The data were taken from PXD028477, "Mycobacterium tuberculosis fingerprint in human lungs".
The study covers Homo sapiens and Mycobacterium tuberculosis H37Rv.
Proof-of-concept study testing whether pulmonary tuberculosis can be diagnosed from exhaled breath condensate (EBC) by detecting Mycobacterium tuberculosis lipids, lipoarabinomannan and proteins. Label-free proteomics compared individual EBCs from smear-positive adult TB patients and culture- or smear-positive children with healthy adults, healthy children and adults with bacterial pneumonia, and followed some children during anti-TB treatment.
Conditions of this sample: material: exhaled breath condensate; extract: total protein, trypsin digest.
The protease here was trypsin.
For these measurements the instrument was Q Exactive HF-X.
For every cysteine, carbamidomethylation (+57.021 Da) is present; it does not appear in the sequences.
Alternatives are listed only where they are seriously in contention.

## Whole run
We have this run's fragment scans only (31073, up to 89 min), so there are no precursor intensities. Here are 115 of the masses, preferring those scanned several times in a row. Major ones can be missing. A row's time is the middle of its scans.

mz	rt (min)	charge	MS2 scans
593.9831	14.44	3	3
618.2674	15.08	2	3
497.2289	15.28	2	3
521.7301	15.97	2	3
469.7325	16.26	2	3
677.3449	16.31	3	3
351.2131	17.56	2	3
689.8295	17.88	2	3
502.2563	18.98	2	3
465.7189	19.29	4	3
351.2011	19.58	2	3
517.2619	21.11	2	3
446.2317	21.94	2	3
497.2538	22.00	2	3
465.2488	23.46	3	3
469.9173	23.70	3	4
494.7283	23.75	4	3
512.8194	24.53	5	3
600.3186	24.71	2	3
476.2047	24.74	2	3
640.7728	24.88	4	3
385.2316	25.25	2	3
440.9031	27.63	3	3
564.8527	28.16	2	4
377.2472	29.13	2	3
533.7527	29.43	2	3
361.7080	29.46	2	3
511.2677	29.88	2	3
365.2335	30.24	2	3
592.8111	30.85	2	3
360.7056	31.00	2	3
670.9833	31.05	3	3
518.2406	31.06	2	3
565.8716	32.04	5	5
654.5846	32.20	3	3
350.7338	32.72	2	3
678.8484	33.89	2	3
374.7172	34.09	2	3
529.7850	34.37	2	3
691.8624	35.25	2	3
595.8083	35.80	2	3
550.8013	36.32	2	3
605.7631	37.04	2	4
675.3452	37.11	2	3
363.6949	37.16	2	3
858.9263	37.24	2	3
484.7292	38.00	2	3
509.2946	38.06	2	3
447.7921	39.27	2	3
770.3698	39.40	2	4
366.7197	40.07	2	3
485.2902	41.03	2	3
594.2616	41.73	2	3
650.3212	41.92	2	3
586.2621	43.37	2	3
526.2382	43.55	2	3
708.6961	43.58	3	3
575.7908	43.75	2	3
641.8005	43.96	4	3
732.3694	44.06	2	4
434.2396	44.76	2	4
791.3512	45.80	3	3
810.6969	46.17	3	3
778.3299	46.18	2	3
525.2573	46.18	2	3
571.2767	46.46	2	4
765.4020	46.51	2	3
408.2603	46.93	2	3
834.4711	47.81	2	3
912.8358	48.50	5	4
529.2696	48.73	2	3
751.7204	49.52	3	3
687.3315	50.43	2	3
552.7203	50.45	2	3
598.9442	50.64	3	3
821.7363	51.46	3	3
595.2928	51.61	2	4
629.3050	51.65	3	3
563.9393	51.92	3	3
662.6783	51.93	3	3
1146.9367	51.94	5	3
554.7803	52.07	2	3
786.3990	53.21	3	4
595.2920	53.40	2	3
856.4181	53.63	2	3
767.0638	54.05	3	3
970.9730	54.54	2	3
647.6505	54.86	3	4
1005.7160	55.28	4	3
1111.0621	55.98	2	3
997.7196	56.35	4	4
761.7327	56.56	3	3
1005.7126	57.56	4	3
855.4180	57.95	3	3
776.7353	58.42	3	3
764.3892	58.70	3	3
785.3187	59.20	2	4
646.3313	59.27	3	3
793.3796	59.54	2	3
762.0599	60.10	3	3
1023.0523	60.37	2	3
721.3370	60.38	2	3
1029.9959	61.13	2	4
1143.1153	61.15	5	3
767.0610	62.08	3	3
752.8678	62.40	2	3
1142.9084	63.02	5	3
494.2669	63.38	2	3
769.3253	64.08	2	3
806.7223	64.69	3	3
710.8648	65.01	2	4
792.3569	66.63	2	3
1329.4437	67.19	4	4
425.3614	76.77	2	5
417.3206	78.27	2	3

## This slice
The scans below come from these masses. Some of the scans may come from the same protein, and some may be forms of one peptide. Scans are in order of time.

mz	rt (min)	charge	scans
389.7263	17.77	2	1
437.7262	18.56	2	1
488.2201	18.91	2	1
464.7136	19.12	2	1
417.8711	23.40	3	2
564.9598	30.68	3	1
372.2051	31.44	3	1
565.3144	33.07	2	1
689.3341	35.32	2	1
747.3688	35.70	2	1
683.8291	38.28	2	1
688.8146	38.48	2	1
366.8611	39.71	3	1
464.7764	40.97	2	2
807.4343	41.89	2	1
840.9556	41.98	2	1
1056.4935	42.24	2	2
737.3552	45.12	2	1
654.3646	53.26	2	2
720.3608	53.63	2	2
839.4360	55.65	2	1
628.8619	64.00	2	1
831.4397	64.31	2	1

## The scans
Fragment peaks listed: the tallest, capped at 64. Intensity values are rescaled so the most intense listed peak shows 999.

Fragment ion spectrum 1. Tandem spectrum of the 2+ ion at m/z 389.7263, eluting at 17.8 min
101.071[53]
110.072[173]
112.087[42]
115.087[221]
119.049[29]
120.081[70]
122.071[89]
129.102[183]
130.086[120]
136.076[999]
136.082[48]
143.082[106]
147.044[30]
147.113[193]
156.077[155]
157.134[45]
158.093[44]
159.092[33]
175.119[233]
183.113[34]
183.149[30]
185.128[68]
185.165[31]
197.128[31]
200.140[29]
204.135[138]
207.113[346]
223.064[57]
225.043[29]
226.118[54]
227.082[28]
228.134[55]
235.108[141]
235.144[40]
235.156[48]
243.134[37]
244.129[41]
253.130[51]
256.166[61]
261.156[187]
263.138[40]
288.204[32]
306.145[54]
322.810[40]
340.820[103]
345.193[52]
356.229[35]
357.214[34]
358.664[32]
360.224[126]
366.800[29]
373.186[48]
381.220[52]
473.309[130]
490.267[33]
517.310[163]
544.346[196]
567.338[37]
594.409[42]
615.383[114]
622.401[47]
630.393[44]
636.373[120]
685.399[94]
Best hit: YAAIVNK - 99%
Protein: CRISPR system single-strand-specific deoxyribonuclease Cas10/Csm1 (subtype III-A) (cas10, P71629, Mycobacterium tuberculosis)
Marked peaks: immonium Y = 136.076 | a2 = 207.113 | internal-AA-CO = 115.087 | y5 = 544.346 | y1 = 147.113 | y2 = 261.156 | y1-H2O = 129.102 | b2 = 235.108 | y4 = 473.309 | y3 = 360.224 | y1-NH3 = 130.086 | y6 = 615.383 | internal-AA = 143.082 | internal-AI = 185.128 | internal-AAI = 256.166 | b3 = 306.145 | internal-AI-CO = 157.134 | y2-NH3 = 244.129

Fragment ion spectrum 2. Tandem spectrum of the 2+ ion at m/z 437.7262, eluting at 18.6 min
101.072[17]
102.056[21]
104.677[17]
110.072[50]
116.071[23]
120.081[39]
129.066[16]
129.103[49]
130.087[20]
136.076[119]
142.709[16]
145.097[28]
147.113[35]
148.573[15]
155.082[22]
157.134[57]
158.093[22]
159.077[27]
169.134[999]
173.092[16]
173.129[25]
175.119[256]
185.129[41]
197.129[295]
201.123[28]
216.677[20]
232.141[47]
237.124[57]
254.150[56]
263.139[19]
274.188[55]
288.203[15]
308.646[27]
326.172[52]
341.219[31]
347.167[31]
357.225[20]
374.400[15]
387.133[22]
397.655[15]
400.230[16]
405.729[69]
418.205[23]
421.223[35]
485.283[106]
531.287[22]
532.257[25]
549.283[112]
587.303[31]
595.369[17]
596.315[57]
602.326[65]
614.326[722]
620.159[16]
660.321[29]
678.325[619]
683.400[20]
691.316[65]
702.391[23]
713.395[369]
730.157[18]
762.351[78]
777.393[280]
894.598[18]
Best hit: PVEQM[+15.9949]VR - 99%
Protein: Probable acyl-CoA dehydrogenase FadE10 (fadE10, P9WQF7, Mycobacterium tuberculosis)
Marked peaks: a2 = 169.134 | y5-CH4SO = 614.326 | y5 = 678.325 | y6-CH4SO = 713.395 | b2 = 197.129 | y6 = 777.393 | y1 = 175.119 | y4 = 549.283 | y4-CH4SO = 485.283 | parent-CH4SO^2+ = 405.729 | y2 = 274.188 | b3 = 326.172 | y3 = 421.223 | y5-H2O = 660.321 | y4-NH3 = 532.257 | y1-NH3 = 158.093 | immonium E = 102.056 | y3-CH4SO = 357.225 | immonium Q = 101.072

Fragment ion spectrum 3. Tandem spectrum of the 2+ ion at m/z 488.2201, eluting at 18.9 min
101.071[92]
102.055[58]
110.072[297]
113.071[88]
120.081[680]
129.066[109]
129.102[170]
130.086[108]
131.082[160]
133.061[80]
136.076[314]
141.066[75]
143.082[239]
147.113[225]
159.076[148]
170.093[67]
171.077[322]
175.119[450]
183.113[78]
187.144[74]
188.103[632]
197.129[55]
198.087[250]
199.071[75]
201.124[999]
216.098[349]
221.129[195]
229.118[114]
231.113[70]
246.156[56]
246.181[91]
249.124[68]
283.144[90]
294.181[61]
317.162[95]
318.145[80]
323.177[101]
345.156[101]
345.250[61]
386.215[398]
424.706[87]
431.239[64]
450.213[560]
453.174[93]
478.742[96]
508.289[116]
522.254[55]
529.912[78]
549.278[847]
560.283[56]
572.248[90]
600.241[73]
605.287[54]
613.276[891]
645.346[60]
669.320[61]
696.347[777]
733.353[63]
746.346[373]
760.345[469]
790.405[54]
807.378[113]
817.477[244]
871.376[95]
Best hit: NTFYGM[+15.9949]AR - 99%
Protein: Probable acyl-CoA dehydrogenase FadE10 (fadE10, P9WQF7, Mycobacterium tuberculosis)
Marked peaks: y5 = 613.276 | y5-CH4SO = 549.278 | y6-CH4SO = 696.347 | immonium F = 120.081 | a2 = 188.103 | y4 = 450.213 | y6 = 760.345 | y1 = 175.119 | y4-CH4SO = 386.215 | b2 = 216.098 | immonium Y = 136.076 | b2-H2O = 198.087 | b3-H2O = 345.156 | b2-NH3 = 199.071 | y2 = 246.156

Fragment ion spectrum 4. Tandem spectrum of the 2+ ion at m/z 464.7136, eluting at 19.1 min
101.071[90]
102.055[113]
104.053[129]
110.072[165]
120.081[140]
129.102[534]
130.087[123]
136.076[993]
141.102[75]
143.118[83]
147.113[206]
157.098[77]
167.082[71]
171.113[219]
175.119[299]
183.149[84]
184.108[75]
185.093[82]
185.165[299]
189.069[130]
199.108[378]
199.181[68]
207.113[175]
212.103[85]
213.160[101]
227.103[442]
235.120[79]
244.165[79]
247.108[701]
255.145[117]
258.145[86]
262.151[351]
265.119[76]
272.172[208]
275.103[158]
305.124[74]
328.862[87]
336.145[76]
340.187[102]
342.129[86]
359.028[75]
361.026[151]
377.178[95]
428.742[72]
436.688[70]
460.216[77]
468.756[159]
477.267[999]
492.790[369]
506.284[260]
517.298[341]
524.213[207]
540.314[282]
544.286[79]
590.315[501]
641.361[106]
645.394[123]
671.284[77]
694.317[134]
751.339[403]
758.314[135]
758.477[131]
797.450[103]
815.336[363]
Best hit: LGSFM[+15.9949]DSR - 99%
Protein: ATPase BagB (bagB, I6Y498, Mycobacterium tuberculosis)
Marked peaks: y7-CH4SO = 751.339 | y7 = 815.336 | y2 = 262.151 | y1 = 175.119 | b2 = 171.113 | y4 = 524.213 | immonium F = 120.081 | y6 = 758.314 | y6-CH4SO = 694.317 | immonium M = 104.053 | y3 = 377.178 | b3 = 258.145 | a2 = 143.118 | y5 = 671.284 | y4-CH4SO = 460.216 | y5^2+ = 336.145

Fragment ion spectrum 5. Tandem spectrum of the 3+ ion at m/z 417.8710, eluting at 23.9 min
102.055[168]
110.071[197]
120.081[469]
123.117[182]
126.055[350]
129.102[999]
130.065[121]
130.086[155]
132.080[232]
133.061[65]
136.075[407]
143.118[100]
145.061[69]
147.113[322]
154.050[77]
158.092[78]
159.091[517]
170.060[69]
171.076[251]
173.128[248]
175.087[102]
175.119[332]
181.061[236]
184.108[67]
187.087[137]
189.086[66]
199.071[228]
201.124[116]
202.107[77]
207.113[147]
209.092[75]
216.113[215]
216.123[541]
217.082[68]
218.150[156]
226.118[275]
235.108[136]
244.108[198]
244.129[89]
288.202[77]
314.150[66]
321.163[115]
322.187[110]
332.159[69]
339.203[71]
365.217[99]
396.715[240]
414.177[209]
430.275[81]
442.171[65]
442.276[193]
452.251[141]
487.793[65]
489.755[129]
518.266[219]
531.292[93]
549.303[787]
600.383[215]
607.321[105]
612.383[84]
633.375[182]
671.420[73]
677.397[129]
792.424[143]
Best hit: ESGWDKPSFAK - 99%
Protein: Probable acyl-CoA dehydrogenase FadE10 (fadE10, P9WQF7, Mycobacterium tuberculosis)
Marked peaks: y1-H2O = 129.102 | y5 = 549.303 | immonium W = 159.091 | immonium F = 120.081 | y1 = 147.113 | y7^2+ = 396.715 | b2-H2O = 199.071 | y9^2+ = 518.266 | a1 = 102.055 | y2 = 218.150 | y1-NH3 = 130.086 | y7 = 792.424 | y4 = 452.251 | y6 = 677.397 | y8^2+ = 489.755 | y2-NH3 = 201.124 | y3 = 365.217 | y5-H2O = 531.292 | y6^2+ = 339.203 | internal-PSF = 332.159 | b2 = 217.082 | a2 = 189.086 | internal-PSF-H2O = 314.150 | b4-H2O = 442.171

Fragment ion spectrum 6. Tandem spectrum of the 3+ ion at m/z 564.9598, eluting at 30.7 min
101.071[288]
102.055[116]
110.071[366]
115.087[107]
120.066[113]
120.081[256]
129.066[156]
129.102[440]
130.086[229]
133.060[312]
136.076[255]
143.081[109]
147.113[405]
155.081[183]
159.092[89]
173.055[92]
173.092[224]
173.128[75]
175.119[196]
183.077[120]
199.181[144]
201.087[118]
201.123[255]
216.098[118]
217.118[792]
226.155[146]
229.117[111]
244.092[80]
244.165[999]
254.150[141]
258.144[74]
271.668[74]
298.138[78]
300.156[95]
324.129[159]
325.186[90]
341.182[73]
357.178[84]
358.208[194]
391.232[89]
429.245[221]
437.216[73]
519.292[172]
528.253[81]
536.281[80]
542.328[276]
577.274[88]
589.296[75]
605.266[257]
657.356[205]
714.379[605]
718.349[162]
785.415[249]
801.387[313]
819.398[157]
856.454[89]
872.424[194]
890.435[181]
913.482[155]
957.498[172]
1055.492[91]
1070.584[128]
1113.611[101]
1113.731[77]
Best hit: EAVDAHLTAAGDLANPK - 90%
Protein: Probable acyl-CoA dehydrogenase FadE10 (fadE10, P9WQF7, Mycobacterium tuberculosis)
Marked peaks: y2 = 244.165 | y7 = 714.379 | y1-H2O = 129.102 | y1 = 147.113 | immonium H = 110.071 | internal-AG-CO = 101.071 | y5 = 542.328 | b6-H2O = 605.266 | internal-DL-CO = 201.123 | y8 = 785.415 | y1-NH3 = 130.086 | a2 = 173.092 | y4 = 429.245 | y6 = 657.356 | y3 = 358.208 | b9-H2O = 890.435 | y10 = 957.498 | b7-H2O = 718.349 | internal-DAH = 324.129 | b8-H2O = 819.398 | internal-AG = 129.066 | y2-H2O = 226.155 | y11 = 1070.584 | b2-H2O = 183.077 | b2 = 201.087 | a1 = 102.055 | internal-DL = 229.117 | internal-AA = 143.081 | internal-AA-CO = 115.087 | b3 = 300.156 | internal-GD = 173.055 | y9 = 856.454 | internal-AVDA = 357.178 | internal-AGD = 244.092 | y5^2+ = 271.668 | y3-NH3 = 341.182 | internal-DAHL = 437.216

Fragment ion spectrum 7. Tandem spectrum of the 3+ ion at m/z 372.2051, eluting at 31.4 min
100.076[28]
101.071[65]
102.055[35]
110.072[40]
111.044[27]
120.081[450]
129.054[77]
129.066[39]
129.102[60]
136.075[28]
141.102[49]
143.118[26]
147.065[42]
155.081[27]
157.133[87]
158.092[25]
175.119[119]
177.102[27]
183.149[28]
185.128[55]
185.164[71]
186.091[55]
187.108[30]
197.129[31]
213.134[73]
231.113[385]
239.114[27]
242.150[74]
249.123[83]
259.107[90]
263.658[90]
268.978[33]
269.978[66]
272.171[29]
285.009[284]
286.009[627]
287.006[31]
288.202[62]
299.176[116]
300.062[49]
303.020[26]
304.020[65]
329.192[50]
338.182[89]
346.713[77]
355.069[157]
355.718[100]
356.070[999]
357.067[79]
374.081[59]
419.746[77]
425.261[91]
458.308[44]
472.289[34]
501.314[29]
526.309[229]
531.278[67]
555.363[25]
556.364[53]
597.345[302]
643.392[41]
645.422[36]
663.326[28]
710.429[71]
Best hit: EFGALATHLR - 99%
Protein: Probable acyl-CoA dehydrogenase FadE10 (fadE10, P9WQF7, Mycobacterium tuberculosis)
Marked peaks: immonium F = 120.081 | y5 = 597.345 | y4 = 526.309 | y1 = 175.119 | y5^2+ = 299.176 | y6^2+ = 355.718 | y3 = 425.261 | b2-H2O = 259.107 | y4^2+ = 263.658 | a2 = 249.123 | y6-H2O^2+ = 346.713 | y8^2+ = 419.746 | internal-GAL = 242.150 | y3^2+ = 213.134 | y6 = 710.429 | y2 = 288.202 | y9^3+ = 329.192 | immonium H = 110.072 | a1 = 102.055 | y1-NH3 = 158.092

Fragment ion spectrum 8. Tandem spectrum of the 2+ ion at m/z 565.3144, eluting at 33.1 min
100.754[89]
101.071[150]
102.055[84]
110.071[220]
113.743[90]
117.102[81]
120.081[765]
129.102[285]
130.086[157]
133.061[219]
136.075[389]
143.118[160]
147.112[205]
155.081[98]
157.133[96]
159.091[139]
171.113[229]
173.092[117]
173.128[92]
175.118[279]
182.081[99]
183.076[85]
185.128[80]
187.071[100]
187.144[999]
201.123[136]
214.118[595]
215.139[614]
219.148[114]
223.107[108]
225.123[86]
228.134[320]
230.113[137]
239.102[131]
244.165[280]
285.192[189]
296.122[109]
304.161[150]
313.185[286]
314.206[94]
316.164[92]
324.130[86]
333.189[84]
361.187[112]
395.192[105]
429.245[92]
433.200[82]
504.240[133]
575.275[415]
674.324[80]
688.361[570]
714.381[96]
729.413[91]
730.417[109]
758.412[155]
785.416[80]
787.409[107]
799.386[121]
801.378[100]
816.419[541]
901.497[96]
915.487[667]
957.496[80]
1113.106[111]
Best hit: TIVQLAAEER - 99%
Protein: Probable conserved transmembrane protein (Rv2732c, O33237, Mycobacterium tuberculosis)
Marked peaks: a2 = 187.144 | y8 = 915.487 | b2 = 215.139 | y6 = 688.361 | y7 = 816.419 | y5 = 575.275 | internal-QLA = 313.185 | y1 = 175.118 | y2 = 304.161 | immonium Q = 101.071 | y4 = 504.240 | y7-NH3 = 799.386 | b3 = 314.206 | immonium E = 102.055 | y3 = 433.200

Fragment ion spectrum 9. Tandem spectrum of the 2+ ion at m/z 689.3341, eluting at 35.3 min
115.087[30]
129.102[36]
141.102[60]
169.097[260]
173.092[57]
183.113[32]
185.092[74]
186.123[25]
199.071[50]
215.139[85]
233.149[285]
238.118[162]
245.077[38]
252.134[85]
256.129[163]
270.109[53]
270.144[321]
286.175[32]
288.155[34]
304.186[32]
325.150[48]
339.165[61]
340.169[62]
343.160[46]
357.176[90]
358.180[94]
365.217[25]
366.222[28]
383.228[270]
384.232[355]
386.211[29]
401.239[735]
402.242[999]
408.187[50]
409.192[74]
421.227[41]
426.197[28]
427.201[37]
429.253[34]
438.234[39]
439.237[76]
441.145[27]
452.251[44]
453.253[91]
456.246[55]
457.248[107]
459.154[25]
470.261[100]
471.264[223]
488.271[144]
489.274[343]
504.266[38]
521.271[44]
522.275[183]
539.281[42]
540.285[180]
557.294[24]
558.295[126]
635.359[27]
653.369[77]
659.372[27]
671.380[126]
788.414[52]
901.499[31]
Best hit: EDMTLEEAQIAK - 60%
Protein: Cyclopropane mycolic acid synthase MmaA2 (mmaA2, Q79FX6, Mycobacterium tuberculosis), if the peptide is right
Marked peaks: y10-H2O^2+ = 558.295 | y7 = 788.414 | b2 = 245.077 | y1-H2O = 129.102 | y8 = 901.499 | y6 = 659.372 | b4-H2O = 459.154

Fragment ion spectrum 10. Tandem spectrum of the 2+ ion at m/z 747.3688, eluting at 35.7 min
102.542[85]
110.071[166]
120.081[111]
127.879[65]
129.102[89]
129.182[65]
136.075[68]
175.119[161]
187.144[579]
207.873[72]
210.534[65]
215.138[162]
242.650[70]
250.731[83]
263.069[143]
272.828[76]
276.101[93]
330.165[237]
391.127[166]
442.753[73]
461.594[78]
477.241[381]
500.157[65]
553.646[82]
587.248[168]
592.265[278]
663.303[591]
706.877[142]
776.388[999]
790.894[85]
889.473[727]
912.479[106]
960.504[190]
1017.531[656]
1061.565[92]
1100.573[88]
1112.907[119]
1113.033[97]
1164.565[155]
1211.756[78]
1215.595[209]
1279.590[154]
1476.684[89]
Best hit: TLDM[+15.9949]GAILADTSNR - 99%
Protein: ATPase BagB (bagB, I6Y498, Mycobacterium tuberculosis)
Marked peaks: y7 = 776.388 | y8 = 889.473 | y10 = 1017.531 | y6 = 663.303 | a2 = 187.144 | y4 = 477.241 | y5 = 592.265 | b3 = 330.165 | y12-CH4SO = 1215.595 | y9 = 960.504 | b6-H2O = 587.248 | internal-DM[+15.9949]GA = 391.127 | b2 = 215.138 | y1 = 175.119 | y11 = 1164.565 | y12 = 1279.590 | internal-DM[+15.9949] = 263.069 | internal-M[+15.9949]GA = 276.101 | y11-CH4SO = 1100.573

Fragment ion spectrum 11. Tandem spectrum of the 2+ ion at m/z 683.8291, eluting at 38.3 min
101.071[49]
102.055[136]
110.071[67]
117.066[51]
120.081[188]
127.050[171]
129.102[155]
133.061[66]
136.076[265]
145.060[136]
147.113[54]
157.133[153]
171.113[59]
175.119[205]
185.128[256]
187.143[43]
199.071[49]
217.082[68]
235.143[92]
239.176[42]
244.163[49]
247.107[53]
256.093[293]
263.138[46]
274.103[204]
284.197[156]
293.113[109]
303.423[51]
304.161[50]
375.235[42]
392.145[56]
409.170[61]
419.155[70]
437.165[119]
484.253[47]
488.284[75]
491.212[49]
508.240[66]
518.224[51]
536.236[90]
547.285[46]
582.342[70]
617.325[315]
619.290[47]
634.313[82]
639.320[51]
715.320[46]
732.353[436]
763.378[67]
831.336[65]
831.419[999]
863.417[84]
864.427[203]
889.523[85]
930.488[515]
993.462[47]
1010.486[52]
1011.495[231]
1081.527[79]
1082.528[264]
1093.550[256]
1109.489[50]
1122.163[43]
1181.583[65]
Best hit: GSEYVVDEALER - 99%
Protein: Phosphatidylglycerol--prolipoprotein diacylglyceryl transferase (lgt, P9WK93, Mycobacterium tuberculosis)
Marked peaks: y7 = 831.419 | y8 = 930.488 | y6 = 732.353 | y5 = 617.325 | b3-H2O = 256.093 | immonium Y = 136.076 | y9 = 1093.550 | y1 = 175.119 | b3 = 274.103 | b2-H2O = 127.050 | b2 = 145.060 | immonium E = 102.055 | b4 = 437.165 | internal-EY = 293.113 | internal-YV-CO = 235.143 | b5 = 536.236 | y4 = 488.284 | b4-H2O = 419.155 | internal-SE = 217.082 | a5 = 508.240 | a4 = 409.170 | a2 = 117.066 | b5-H2O = 518.224 | y2 = 304.161 | internal-SE-H2O = 199.071 | y9^2+ = 547.285 | internal-YV = 263.138 | y6-NH3 = 715.320
Probable second peptide in the scan: ALVAFTQSGDTVR (2+), giving b2 = 185.128 | b3 = 284.197 | y3 = 375.235 | y6 = 634.313 | y8 = 863.417 | y9 = 1010.486 | y10 = 1081.527

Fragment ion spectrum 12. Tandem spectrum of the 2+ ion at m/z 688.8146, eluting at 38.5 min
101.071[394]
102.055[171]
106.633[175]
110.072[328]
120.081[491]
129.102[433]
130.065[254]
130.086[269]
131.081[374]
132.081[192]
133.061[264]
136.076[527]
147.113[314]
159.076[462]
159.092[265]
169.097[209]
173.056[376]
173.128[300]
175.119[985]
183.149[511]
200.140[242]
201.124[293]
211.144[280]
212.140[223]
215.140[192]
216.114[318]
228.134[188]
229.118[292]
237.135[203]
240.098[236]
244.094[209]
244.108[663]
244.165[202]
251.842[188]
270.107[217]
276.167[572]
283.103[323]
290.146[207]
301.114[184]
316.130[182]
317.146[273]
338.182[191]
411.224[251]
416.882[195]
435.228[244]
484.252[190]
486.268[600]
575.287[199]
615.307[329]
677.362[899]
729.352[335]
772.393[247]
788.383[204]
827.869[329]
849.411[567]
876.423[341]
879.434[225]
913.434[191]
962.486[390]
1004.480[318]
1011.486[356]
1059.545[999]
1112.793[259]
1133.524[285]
Best hit: GWEQFNEPVDR - 99%
Protein: Cyclopropane mycolic acid synthase MmaA2 (mmaA2, Q79FX6, Mycobacterium tuberculosis)
Marked peaks: y1 = 175.119 | b2 = 244.108 | y4 = 486.268 | immonium F = 120.081 | immonium Q = 101.071 | y7 = 876.423 | y6 = 729.352 | y5 = 615.307 | a2 = 216.114 | y8 = 1004.480 | y9 = 1133.524 | immonium W = 159.092 | y2 = 290.146 | immonium E = 102.055

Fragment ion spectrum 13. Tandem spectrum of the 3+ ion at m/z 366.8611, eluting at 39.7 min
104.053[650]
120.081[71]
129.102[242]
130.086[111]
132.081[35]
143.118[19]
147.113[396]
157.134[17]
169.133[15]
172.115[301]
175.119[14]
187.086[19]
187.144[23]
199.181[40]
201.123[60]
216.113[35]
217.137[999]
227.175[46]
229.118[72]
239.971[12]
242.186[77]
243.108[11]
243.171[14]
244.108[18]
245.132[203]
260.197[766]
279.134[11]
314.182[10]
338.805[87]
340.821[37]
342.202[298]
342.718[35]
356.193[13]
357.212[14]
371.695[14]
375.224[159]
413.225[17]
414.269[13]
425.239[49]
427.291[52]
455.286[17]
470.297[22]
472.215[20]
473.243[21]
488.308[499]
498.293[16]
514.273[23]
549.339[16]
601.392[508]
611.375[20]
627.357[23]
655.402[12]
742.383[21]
Best hit: GWLDLTHTR - 80%
Protein: Conserved protein (Rv3683, I6X827, Mycobacterium tuberculosis), if the peptide is right
Marked peaks: a2 = 216.113 | y4 = 514.273 | y5 = 627.357 | y6 = 742.383 | b4 = 472.215 | b2 = 244.108 | y3 = 413.225 | y6^2+ = 371.695 | y1 = 175.119 | y5^2+ = 314.182

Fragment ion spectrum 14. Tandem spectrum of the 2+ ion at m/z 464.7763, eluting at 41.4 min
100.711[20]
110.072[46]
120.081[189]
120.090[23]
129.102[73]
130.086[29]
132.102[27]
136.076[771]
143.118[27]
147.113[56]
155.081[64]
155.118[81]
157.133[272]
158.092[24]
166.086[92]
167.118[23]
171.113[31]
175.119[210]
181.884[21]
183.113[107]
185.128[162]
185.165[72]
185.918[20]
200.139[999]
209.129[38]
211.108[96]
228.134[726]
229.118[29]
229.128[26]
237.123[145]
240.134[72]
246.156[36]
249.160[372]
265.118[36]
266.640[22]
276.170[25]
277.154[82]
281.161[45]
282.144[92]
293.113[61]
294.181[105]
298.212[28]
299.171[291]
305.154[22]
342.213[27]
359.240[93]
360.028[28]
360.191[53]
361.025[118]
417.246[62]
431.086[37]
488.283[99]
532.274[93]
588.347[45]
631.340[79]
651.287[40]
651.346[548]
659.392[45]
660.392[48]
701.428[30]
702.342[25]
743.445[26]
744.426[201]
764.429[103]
Best hit: AILVDLER - 98%
Protein: CRISPR system single-strand-specific deoxyribonuclease Cas10/Csm1 (subtype III-A) (cas10, P71629, Mycobacterium tuberculosis)
Marked peaks: a2 = 157.133 | y1 = 175.119 | y6 = 744.426 | b2 = 185.128 | y4 = 532.274 | y5 = 631.340 | y3 = 417.246 | b3 = 298.212 | y1-NH3 = 158.092 | b2-H2O = 167.118 | y4^2+ = 266.640
Probable second peptide in the scan: YLYEIAR (2+), giving y2 = 246.156 | b2 = 277.154 | y3 = 359.240 | y4 = 488.283 | y5 = 651.346 | y6 = 764.429

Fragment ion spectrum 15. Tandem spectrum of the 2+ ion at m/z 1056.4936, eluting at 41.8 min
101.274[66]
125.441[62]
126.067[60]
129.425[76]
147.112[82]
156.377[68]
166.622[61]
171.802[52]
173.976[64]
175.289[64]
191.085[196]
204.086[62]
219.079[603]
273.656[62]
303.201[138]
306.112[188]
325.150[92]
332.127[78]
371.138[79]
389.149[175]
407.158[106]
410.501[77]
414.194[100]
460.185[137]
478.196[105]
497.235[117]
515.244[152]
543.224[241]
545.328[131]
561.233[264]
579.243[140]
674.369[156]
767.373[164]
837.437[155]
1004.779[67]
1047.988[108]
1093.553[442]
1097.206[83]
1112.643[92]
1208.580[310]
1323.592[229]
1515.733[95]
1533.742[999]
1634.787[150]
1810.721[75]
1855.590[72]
Best hit: M[+15.9949]ASTATPIDDGQAYELEGVK - 99%
Protein: Probable acyl-CoA dehydrogenase FadE10 (fadE10, P9WQF7, Mycobacterium tuberculosis)
Marked peaks: y14 = 1533.742 | b2 = 219.079 | y10 = 1093.553 | y11 = 1208.580 | b6-H2O = 561.233 | y12 = 1323.592 | a2 = 191.085 | b3 = 306.112 | b4-H2O = 389.149 | y14^2+ = 767.373 | y6 = 674.369 | y7 = 837.437 | b6-CH4SO = 515.244 | y15 = 1634.787 | b6 = 579.243 | y3 = 303.201 | b5-H2O = 460.185 | y5 = 545.328 | parent-NH3^2+ = 1047.988 | b4 = 407.158 | b5 = 478.196 | b5-CH4SO = 414.194 | y14-H2O = 1515.733 | y1 = 147.112

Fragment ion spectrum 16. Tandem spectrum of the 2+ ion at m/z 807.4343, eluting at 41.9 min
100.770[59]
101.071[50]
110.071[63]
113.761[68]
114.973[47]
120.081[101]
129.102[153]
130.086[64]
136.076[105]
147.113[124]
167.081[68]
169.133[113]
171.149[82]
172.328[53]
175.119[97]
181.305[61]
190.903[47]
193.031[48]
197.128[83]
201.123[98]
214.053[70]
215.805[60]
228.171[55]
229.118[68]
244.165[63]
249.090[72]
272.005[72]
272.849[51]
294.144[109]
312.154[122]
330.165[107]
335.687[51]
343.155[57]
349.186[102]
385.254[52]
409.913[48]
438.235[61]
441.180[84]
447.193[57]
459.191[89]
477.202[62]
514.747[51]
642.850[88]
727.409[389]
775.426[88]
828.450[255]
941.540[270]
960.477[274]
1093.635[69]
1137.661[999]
Best hit: EVTM[+15.9949]PVLTPGSTPLR - 99%
Protein: Conserved protein (Rv3683, I6X827, Mycobacterium tuberculosis)
Marked peaks: y11 = 1137.661 | y7 = 727.409 | y9 = 941.540 | y8 = 828.450 | b3-H2O = 312.154 | internal-PV-CO = 169.133 | b3 = 330.165 | a2 = 201.123 | y1 = 175.119 | b4-H2O = 459.191 | y12^2+ = 642.850 | internal-PV = 197.128 | internal-TM[+15.9949] = 249.090 | b2 = 229.118 | b4 = 477.202 | y3 = 385.254

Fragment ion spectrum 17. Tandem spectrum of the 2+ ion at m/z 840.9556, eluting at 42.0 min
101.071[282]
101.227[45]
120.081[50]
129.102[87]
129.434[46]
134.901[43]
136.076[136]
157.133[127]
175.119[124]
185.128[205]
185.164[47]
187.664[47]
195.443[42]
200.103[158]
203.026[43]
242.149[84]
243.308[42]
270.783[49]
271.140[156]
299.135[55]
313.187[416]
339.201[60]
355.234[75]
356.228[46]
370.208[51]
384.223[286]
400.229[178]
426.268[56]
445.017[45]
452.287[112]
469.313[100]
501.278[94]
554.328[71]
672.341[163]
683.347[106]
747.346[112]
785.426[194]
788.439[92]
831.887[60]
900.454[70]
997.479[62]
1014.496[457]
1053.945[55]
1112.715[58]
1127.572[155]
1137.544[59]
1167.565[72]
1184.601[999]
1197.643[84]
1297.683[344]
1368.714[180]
Best hit: LAQALGINDLGNTPQR - 99%
Protein: ATPase BagB (bagB, I6Y498, Mycobacterium tuberculosis)
Marked peaks: y11 = 1184.601 | y9 = 1014.496 | b3 = 313.187 | y12 = 1297.683 | b4 = 384.223 | immonium Q = 101.071 | b2 = 185.128 | y7 = 785.426 | y13 = 1368.714 | y3 = 400.229 | y6 = 672.341 | internal-AQ = 200.103 | internal-AQA = 271.140 | y10 = 1127.572 | a2 = 157.133 | y1 = 175.119 | y4 = 501.278 | internal-ALG = 242.149 | internal-ALGI = 355.234 | y11-NH3 = 1167.565 | b6 = 554.328 | y8 = 900.454 | internal-QALG = 370.208 | a4 = 356.228

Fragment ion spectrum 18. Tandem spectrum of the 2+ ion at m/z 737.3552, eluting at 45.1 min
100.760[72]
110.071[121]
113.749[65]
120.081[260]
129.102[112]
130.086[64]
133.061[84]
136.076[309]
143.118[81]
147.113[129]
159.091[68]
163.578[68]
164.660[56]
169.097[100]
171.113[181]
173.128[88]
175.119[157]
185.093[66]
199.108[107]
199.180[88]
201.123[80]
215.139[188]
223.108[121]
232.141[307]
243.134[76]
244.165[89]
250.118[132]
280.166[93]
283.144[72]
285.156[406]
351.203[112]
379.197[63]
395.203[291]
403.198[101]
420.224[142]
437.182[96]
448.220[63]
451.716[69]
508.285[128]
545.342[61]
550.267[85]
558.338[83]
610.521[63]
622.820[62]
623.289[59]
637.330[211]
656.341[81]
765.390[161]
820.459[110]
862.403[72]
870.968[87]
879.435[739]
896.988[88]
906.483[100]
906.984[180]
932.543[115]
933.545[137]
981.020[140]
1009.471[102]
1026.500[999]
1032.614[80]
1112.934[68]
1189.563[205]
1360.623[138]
Best hit: LGNYFNQELYGR - 90%
Protein: Phosphatidylglycerol--prolipoprotein diacylglyceryl transferase (lgt, P9WK93, Mycobacterium tuberculosis)
Marked peaks: y8 = 1026.500 | y7 = 879.435 | b3 = 285.156 | immonium Y = 136.076 | y2 = 232.141 | y3 = 395.203 | immonium F = 120.081 | y5 = 637.330 | y9 = 1189.563 | internal-EL-CO = 215.139 | b2 = 171.113 | y6 = 765.390 | y1 = 175.119 | a4 = 420.224 | y11 = 1360.623 | y4 = 508.285 | y8-NH3 = 1009.471 | a2 = 143.118 | internal-EL = 243.134 | y7-NH3 = 862.403 | b4 = 448.220

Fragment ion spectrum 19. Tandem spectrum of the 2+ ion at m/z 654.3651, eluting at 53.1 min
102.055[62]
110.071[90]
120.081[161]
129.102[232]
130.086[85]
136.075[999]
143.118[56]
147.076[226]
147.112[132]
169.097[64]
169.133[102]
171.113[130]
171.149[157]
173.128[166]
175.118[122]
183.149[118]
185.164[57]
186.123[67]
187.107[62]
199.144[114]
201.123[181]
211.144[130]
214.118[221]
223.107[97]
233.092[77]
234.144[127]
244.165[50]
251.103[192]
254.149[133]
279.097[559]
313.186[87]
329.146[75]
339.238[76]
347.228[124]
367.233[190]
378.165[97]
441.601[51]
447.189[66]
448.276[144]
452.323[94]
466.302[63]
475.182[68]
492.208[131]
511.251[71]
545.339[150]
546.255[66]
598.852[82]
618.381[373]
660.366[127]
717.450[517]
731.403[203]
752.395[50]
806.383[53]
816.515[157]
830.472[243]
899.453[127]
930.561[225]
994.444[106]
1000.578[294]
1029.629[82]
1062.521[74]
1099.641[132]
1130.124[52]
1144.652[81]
Best hit: YDVNVVGLTLSK - 99%
Protein: Cyclopropane mycolic acid synthase MmaA2 (mmaA2, Q79FX6, Mycobacterium tuberculosis) (or a close relative)
Marked peaks: immonium Y = 136.075 | b2 = 279.097 | y7 = 717.450 | y6 = 618.381 | y1-H2O = 129.102 | y9 = 930.561 | internal-VN = 214.118 | a2 = 251.103 | internal-LS = 201.123 | internal-LS-CO = 173.128 | internal-VV-CO = 171.149 | y8 = 816.515 | y4 = 448.276 | y1 = 147.112 | b4 = 492.208 | internal-GL = 171.113 | y2 = 234.144 | y3 = 347.228 | internal-VV = 199.144 | b3 = 378.165 | internal-VNV = 313.186 | y1-NH3 = 130.086 | y10 = 1029.629 | y11 = 1144.652 | internal-DVN = 329.146 | b4-NH3 = 475.182 | internal-VN-CO = 186.123 | internal-GL-CO = 143.118

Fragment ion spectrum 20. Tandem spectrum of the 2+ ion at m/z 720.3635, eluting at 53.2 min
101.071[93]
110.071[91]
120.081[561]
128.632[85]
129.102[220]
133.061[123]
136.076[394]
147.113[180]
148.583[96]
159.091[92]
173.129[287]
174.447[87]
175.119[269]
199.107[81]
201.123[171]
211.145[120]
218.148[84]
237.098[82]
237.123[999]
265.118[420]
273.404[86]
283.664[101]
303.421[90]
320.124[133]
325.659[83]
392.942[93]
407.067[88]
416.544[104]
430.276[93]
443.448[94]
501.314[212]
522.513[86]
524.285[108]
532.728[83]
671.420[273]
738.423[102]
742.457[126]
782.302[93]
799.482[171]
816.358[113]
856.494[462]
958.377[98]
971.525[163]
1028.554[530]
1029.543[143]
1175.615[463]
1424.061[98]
Best hit: TYFGDGGAGLAAALR - 90%
Protein: Phosphatidylglycerol--prolipoprotein diacylglyceryl transferase (lgt, P9WK93, Mycobacterium tuberculosis)
Marked peaks: a2 = 237.123 | immonium F = 120.081 | y12 = 1028.554 | y13 = 1175.615 | y10 = 856.494 | b2 = 265.118 | immonium Y = 136.076 | y7 = 671.420 | y1 = 175.119 | y5 = 501.314 | y9 = 799.482 | y11 = 971.525 | internal-FGD = 320.124 | y8 = 742.457 | y4 = 430.276

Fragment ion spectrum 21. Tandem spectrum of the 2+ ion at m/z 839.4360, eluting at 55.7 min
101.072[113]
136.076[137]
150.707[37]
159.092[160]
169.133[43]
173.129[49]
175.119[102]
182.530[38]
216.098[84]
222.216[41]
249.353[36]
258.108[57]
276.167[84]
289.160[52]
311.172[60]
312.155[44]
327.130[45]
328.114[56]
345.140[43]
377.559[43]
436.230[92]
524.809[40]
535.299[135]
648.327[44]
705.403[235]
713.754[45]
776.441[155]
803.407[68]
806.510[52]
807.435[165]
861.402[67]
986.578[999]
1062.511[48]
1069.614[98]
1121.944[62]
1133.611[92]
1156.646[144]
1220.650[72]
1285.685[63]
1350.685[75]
Best hit: LSQESM[+15.9949]PLAGLVFNR - 99%
Protein: ATPase BagB (bagB, I6Y498, Mycobacterium tuberculosis)
Marked peaks: y9 = 986.578 | y6 = 705.403 | parent-CH4SO^2+ = 807.435 | y7 = 776.441 | y11-CH4SO = 1156.646 | y4 = 535.299 | immonium Q = 101.072 | y1 = 175.119 | y10-CH4SO = 1069.614 | y3 = 436.230 | y10 = 1133.611 | internal-SQ = 216.098 | y11 = 1220.650 | y12-CH4SO = 1285.685 | b3-H2O = 311.172 | internal-QE = 258.108 | y2 = 289.160 | a2 = 173.129 | internal-SQE-H2O = 327.130 | b3-NH3 = 312.155 | internal-SQE = 345.140

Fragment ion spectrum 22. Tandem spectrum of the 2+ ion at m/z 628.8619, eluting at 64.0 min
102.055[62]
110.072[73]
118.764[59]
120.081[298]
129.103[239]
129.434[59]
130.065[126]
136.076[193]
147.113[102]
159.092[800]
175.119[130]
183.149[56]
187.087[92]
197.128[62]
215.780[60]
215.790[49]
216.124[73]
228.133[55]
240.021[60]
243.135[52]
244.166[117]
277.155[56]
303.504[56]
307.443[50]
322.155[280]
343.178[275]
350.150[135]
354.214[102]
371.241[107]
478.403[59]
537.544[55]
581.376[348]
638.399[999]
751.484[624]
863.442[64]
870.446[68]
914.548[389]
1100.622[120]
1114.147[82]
Best hit: GVWYLGPLPVR - 99%
Protein: Phosphatidylglycerol--prolipoprotein diacylglyceryl transferase (lgt, P9WK93, Mycobacterium tuberculosis)
Marked peaks: y6 = 638.399 | immonium W = 159.092 | y7 = 751.484 | y8 = 914.548 | y5 = 581.376 | internal-WY-CO = 322.155 | b3 = 343.178 | a2 = 129.103 | immonium Y = 136.076 | internal-WY = 350.150 | y1 = 175.119 | y9 = 1100.622 | y3 = 371.241 | y3-NH3 = 354.214 | internal-PV = 197.128 | internal-YL = 277.155

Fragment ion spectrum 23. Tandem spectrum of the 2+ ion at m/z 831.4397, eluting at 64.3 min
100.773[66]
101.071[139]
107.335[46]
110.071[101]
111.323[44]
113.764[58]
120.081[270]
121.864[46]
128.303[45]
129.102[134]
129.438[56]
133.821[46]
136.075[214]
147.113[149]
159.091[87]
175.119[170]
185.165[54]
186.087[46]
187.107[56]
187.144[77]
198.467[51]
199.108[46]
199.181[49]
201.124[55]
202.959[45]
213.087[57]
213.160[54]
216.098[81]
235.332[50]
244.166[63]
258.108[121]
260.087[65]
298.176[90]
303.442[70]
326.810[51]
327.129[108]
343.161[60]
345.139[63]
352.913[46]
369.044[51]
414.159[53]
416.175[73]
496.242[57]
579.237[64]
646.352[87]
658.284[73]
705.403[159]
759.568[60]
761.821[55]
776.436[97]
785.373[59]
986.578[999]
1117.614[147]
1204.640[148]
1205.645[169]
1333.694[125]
Against scan 21, the neutral mass is about 15.99 Da lighter. Recurring here: that scan's y1, y6, y7 and y9. Moved by the same mass: scan 21's y10 to 1117.614, y11 to 1204.640.
Best hit: LSQESMPLAGLVFNR - 99%
Protein: ATPase BagB (bagB, I6Y498, Mycobacterium tuberculosis)
Marked peaks: y9 = 986.578 | immonium F = 120.081 | y1 = 175.119 | y11 13C = 1205.645 | y6 = 705.403 | y11 = 1204.640 | y10 = 1117.614 | immonium Q = 101.071 | y12 = 1333.694 | internal-QE = 258.108 | internal-SQE-H2O = 327.129 | y7 = 776.436 | internal-SQ = 216.098 | b6-H2O = 658.284 | internal-SQE = 345.139 | b2 = 201.124 | internal-LV-CO = 185.165 | internal-LV = 213.160

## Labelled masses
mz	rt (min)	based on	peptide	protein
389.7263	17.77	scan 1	YAAIVNK	cas10
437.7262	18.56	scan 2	PVEQM[+15.9949]VR	fadE10
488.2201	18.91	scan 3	NTFYGM[+15.9949]AR	fadE10
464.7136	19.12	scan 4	LGSFM[+15.9949]DSR	bagB
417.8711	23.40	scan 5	ESGWDKPSFAK	fadE10
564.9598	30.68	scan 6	EAVDAHLTAAGDLANPK	fadE10
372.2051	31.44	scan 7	EFGALATHLR	fadE10
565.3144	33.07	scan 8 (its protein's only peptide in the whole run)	TIVQLAAEER	Probable conserved transmembrane protein (O33237) (rests on one peptide)
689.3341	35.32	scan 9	EDMTLEEAQIAK (uncertain)	mmaA2, if the peptide is right
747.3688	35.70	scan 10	TLDM[+15.9949]GAILADTSNR	bagB
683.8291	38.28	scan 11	GSEYVVDEALER	lgt
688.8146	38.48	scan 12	GWEQFNEPVDR	mmaA2
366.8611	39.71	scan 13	GWLDLTHTR (uncertain)	Conserved protein (I6X827), if the peptide is right
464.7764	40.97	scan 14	AILVDLER	cas10
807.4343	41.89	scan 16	EVTM[+15.9949]PVLTPGSTPLR	Conserved protein (I6X827)
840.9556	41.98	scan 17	LAQALGINDLGNTPQR	bagB
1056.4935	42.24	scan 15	M[+15.9949]ASTATPIDDGQAYELEGVK	fadE10
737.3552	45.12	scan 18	LGNYFNQELYGR	lgt
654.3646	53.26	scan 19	YDVNVVGLTLSK	mmaA2 (or a close relative)
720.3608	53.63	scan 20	TYFGDGGAGLAAALR	lgt
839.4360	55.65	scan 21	LSQESM[+15.9949]PLAGLVFNR	bagB
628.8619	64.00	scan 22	GVWYLGPLPVR	lgt
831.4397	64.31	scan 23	LSQESMPLAGLVFNR	bagB

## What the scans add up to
- Scans 1 and 14: 2 peptides of CRISPR system single-strand-specific deoxyribonuclease Cas10/Csm1 (subtype III-A) (cas10, P71629, Mycobacterium tuberculosis). These scans cover residues 171-177 and 180-187 of its 809 residues.
- Scans 2, 3, 5, 6, 7 and 15: 6 peptides of Probable acyl-CoA dehydrogenase FadE10 (fadE10, P9WQF7, Mycobacterium tuberculosis). These scans cover residues 21-31, 182-201, 407-413, 435-451, 488-497 and 509-516 of its 650 residues.
- Scans 4, 10, 17, 21 and 23: 4 peptides of ATPase BagB (bagB, I6Y498, Mycobacterium tuberculosis). These scans cover residues 7-20, 61-76, 171-178 and 270-284 of its 386 residues.
- Scans 11, 18, 20 and 22: 4 peptides of Phosphatidylglycerol--prolipoprotein diacylglyceryl transferase (lgt, P9WK93, Mycobacterium tuberculosis). These scans cover residues 14-24, 81-95, 145-156 and 287-298 of its 468 residues.
- Scans 12 and 19: 2 peptides of Cyclopropane mycolic acid synthase MmaA2 (mmaA2, Q79FX6, Mycobacterium tuberculosis). These scans cover residues 86-97 and 122-132 of its 287 residues. 1 of the peptides could also come from a close relative. Scan 9 may belong here too.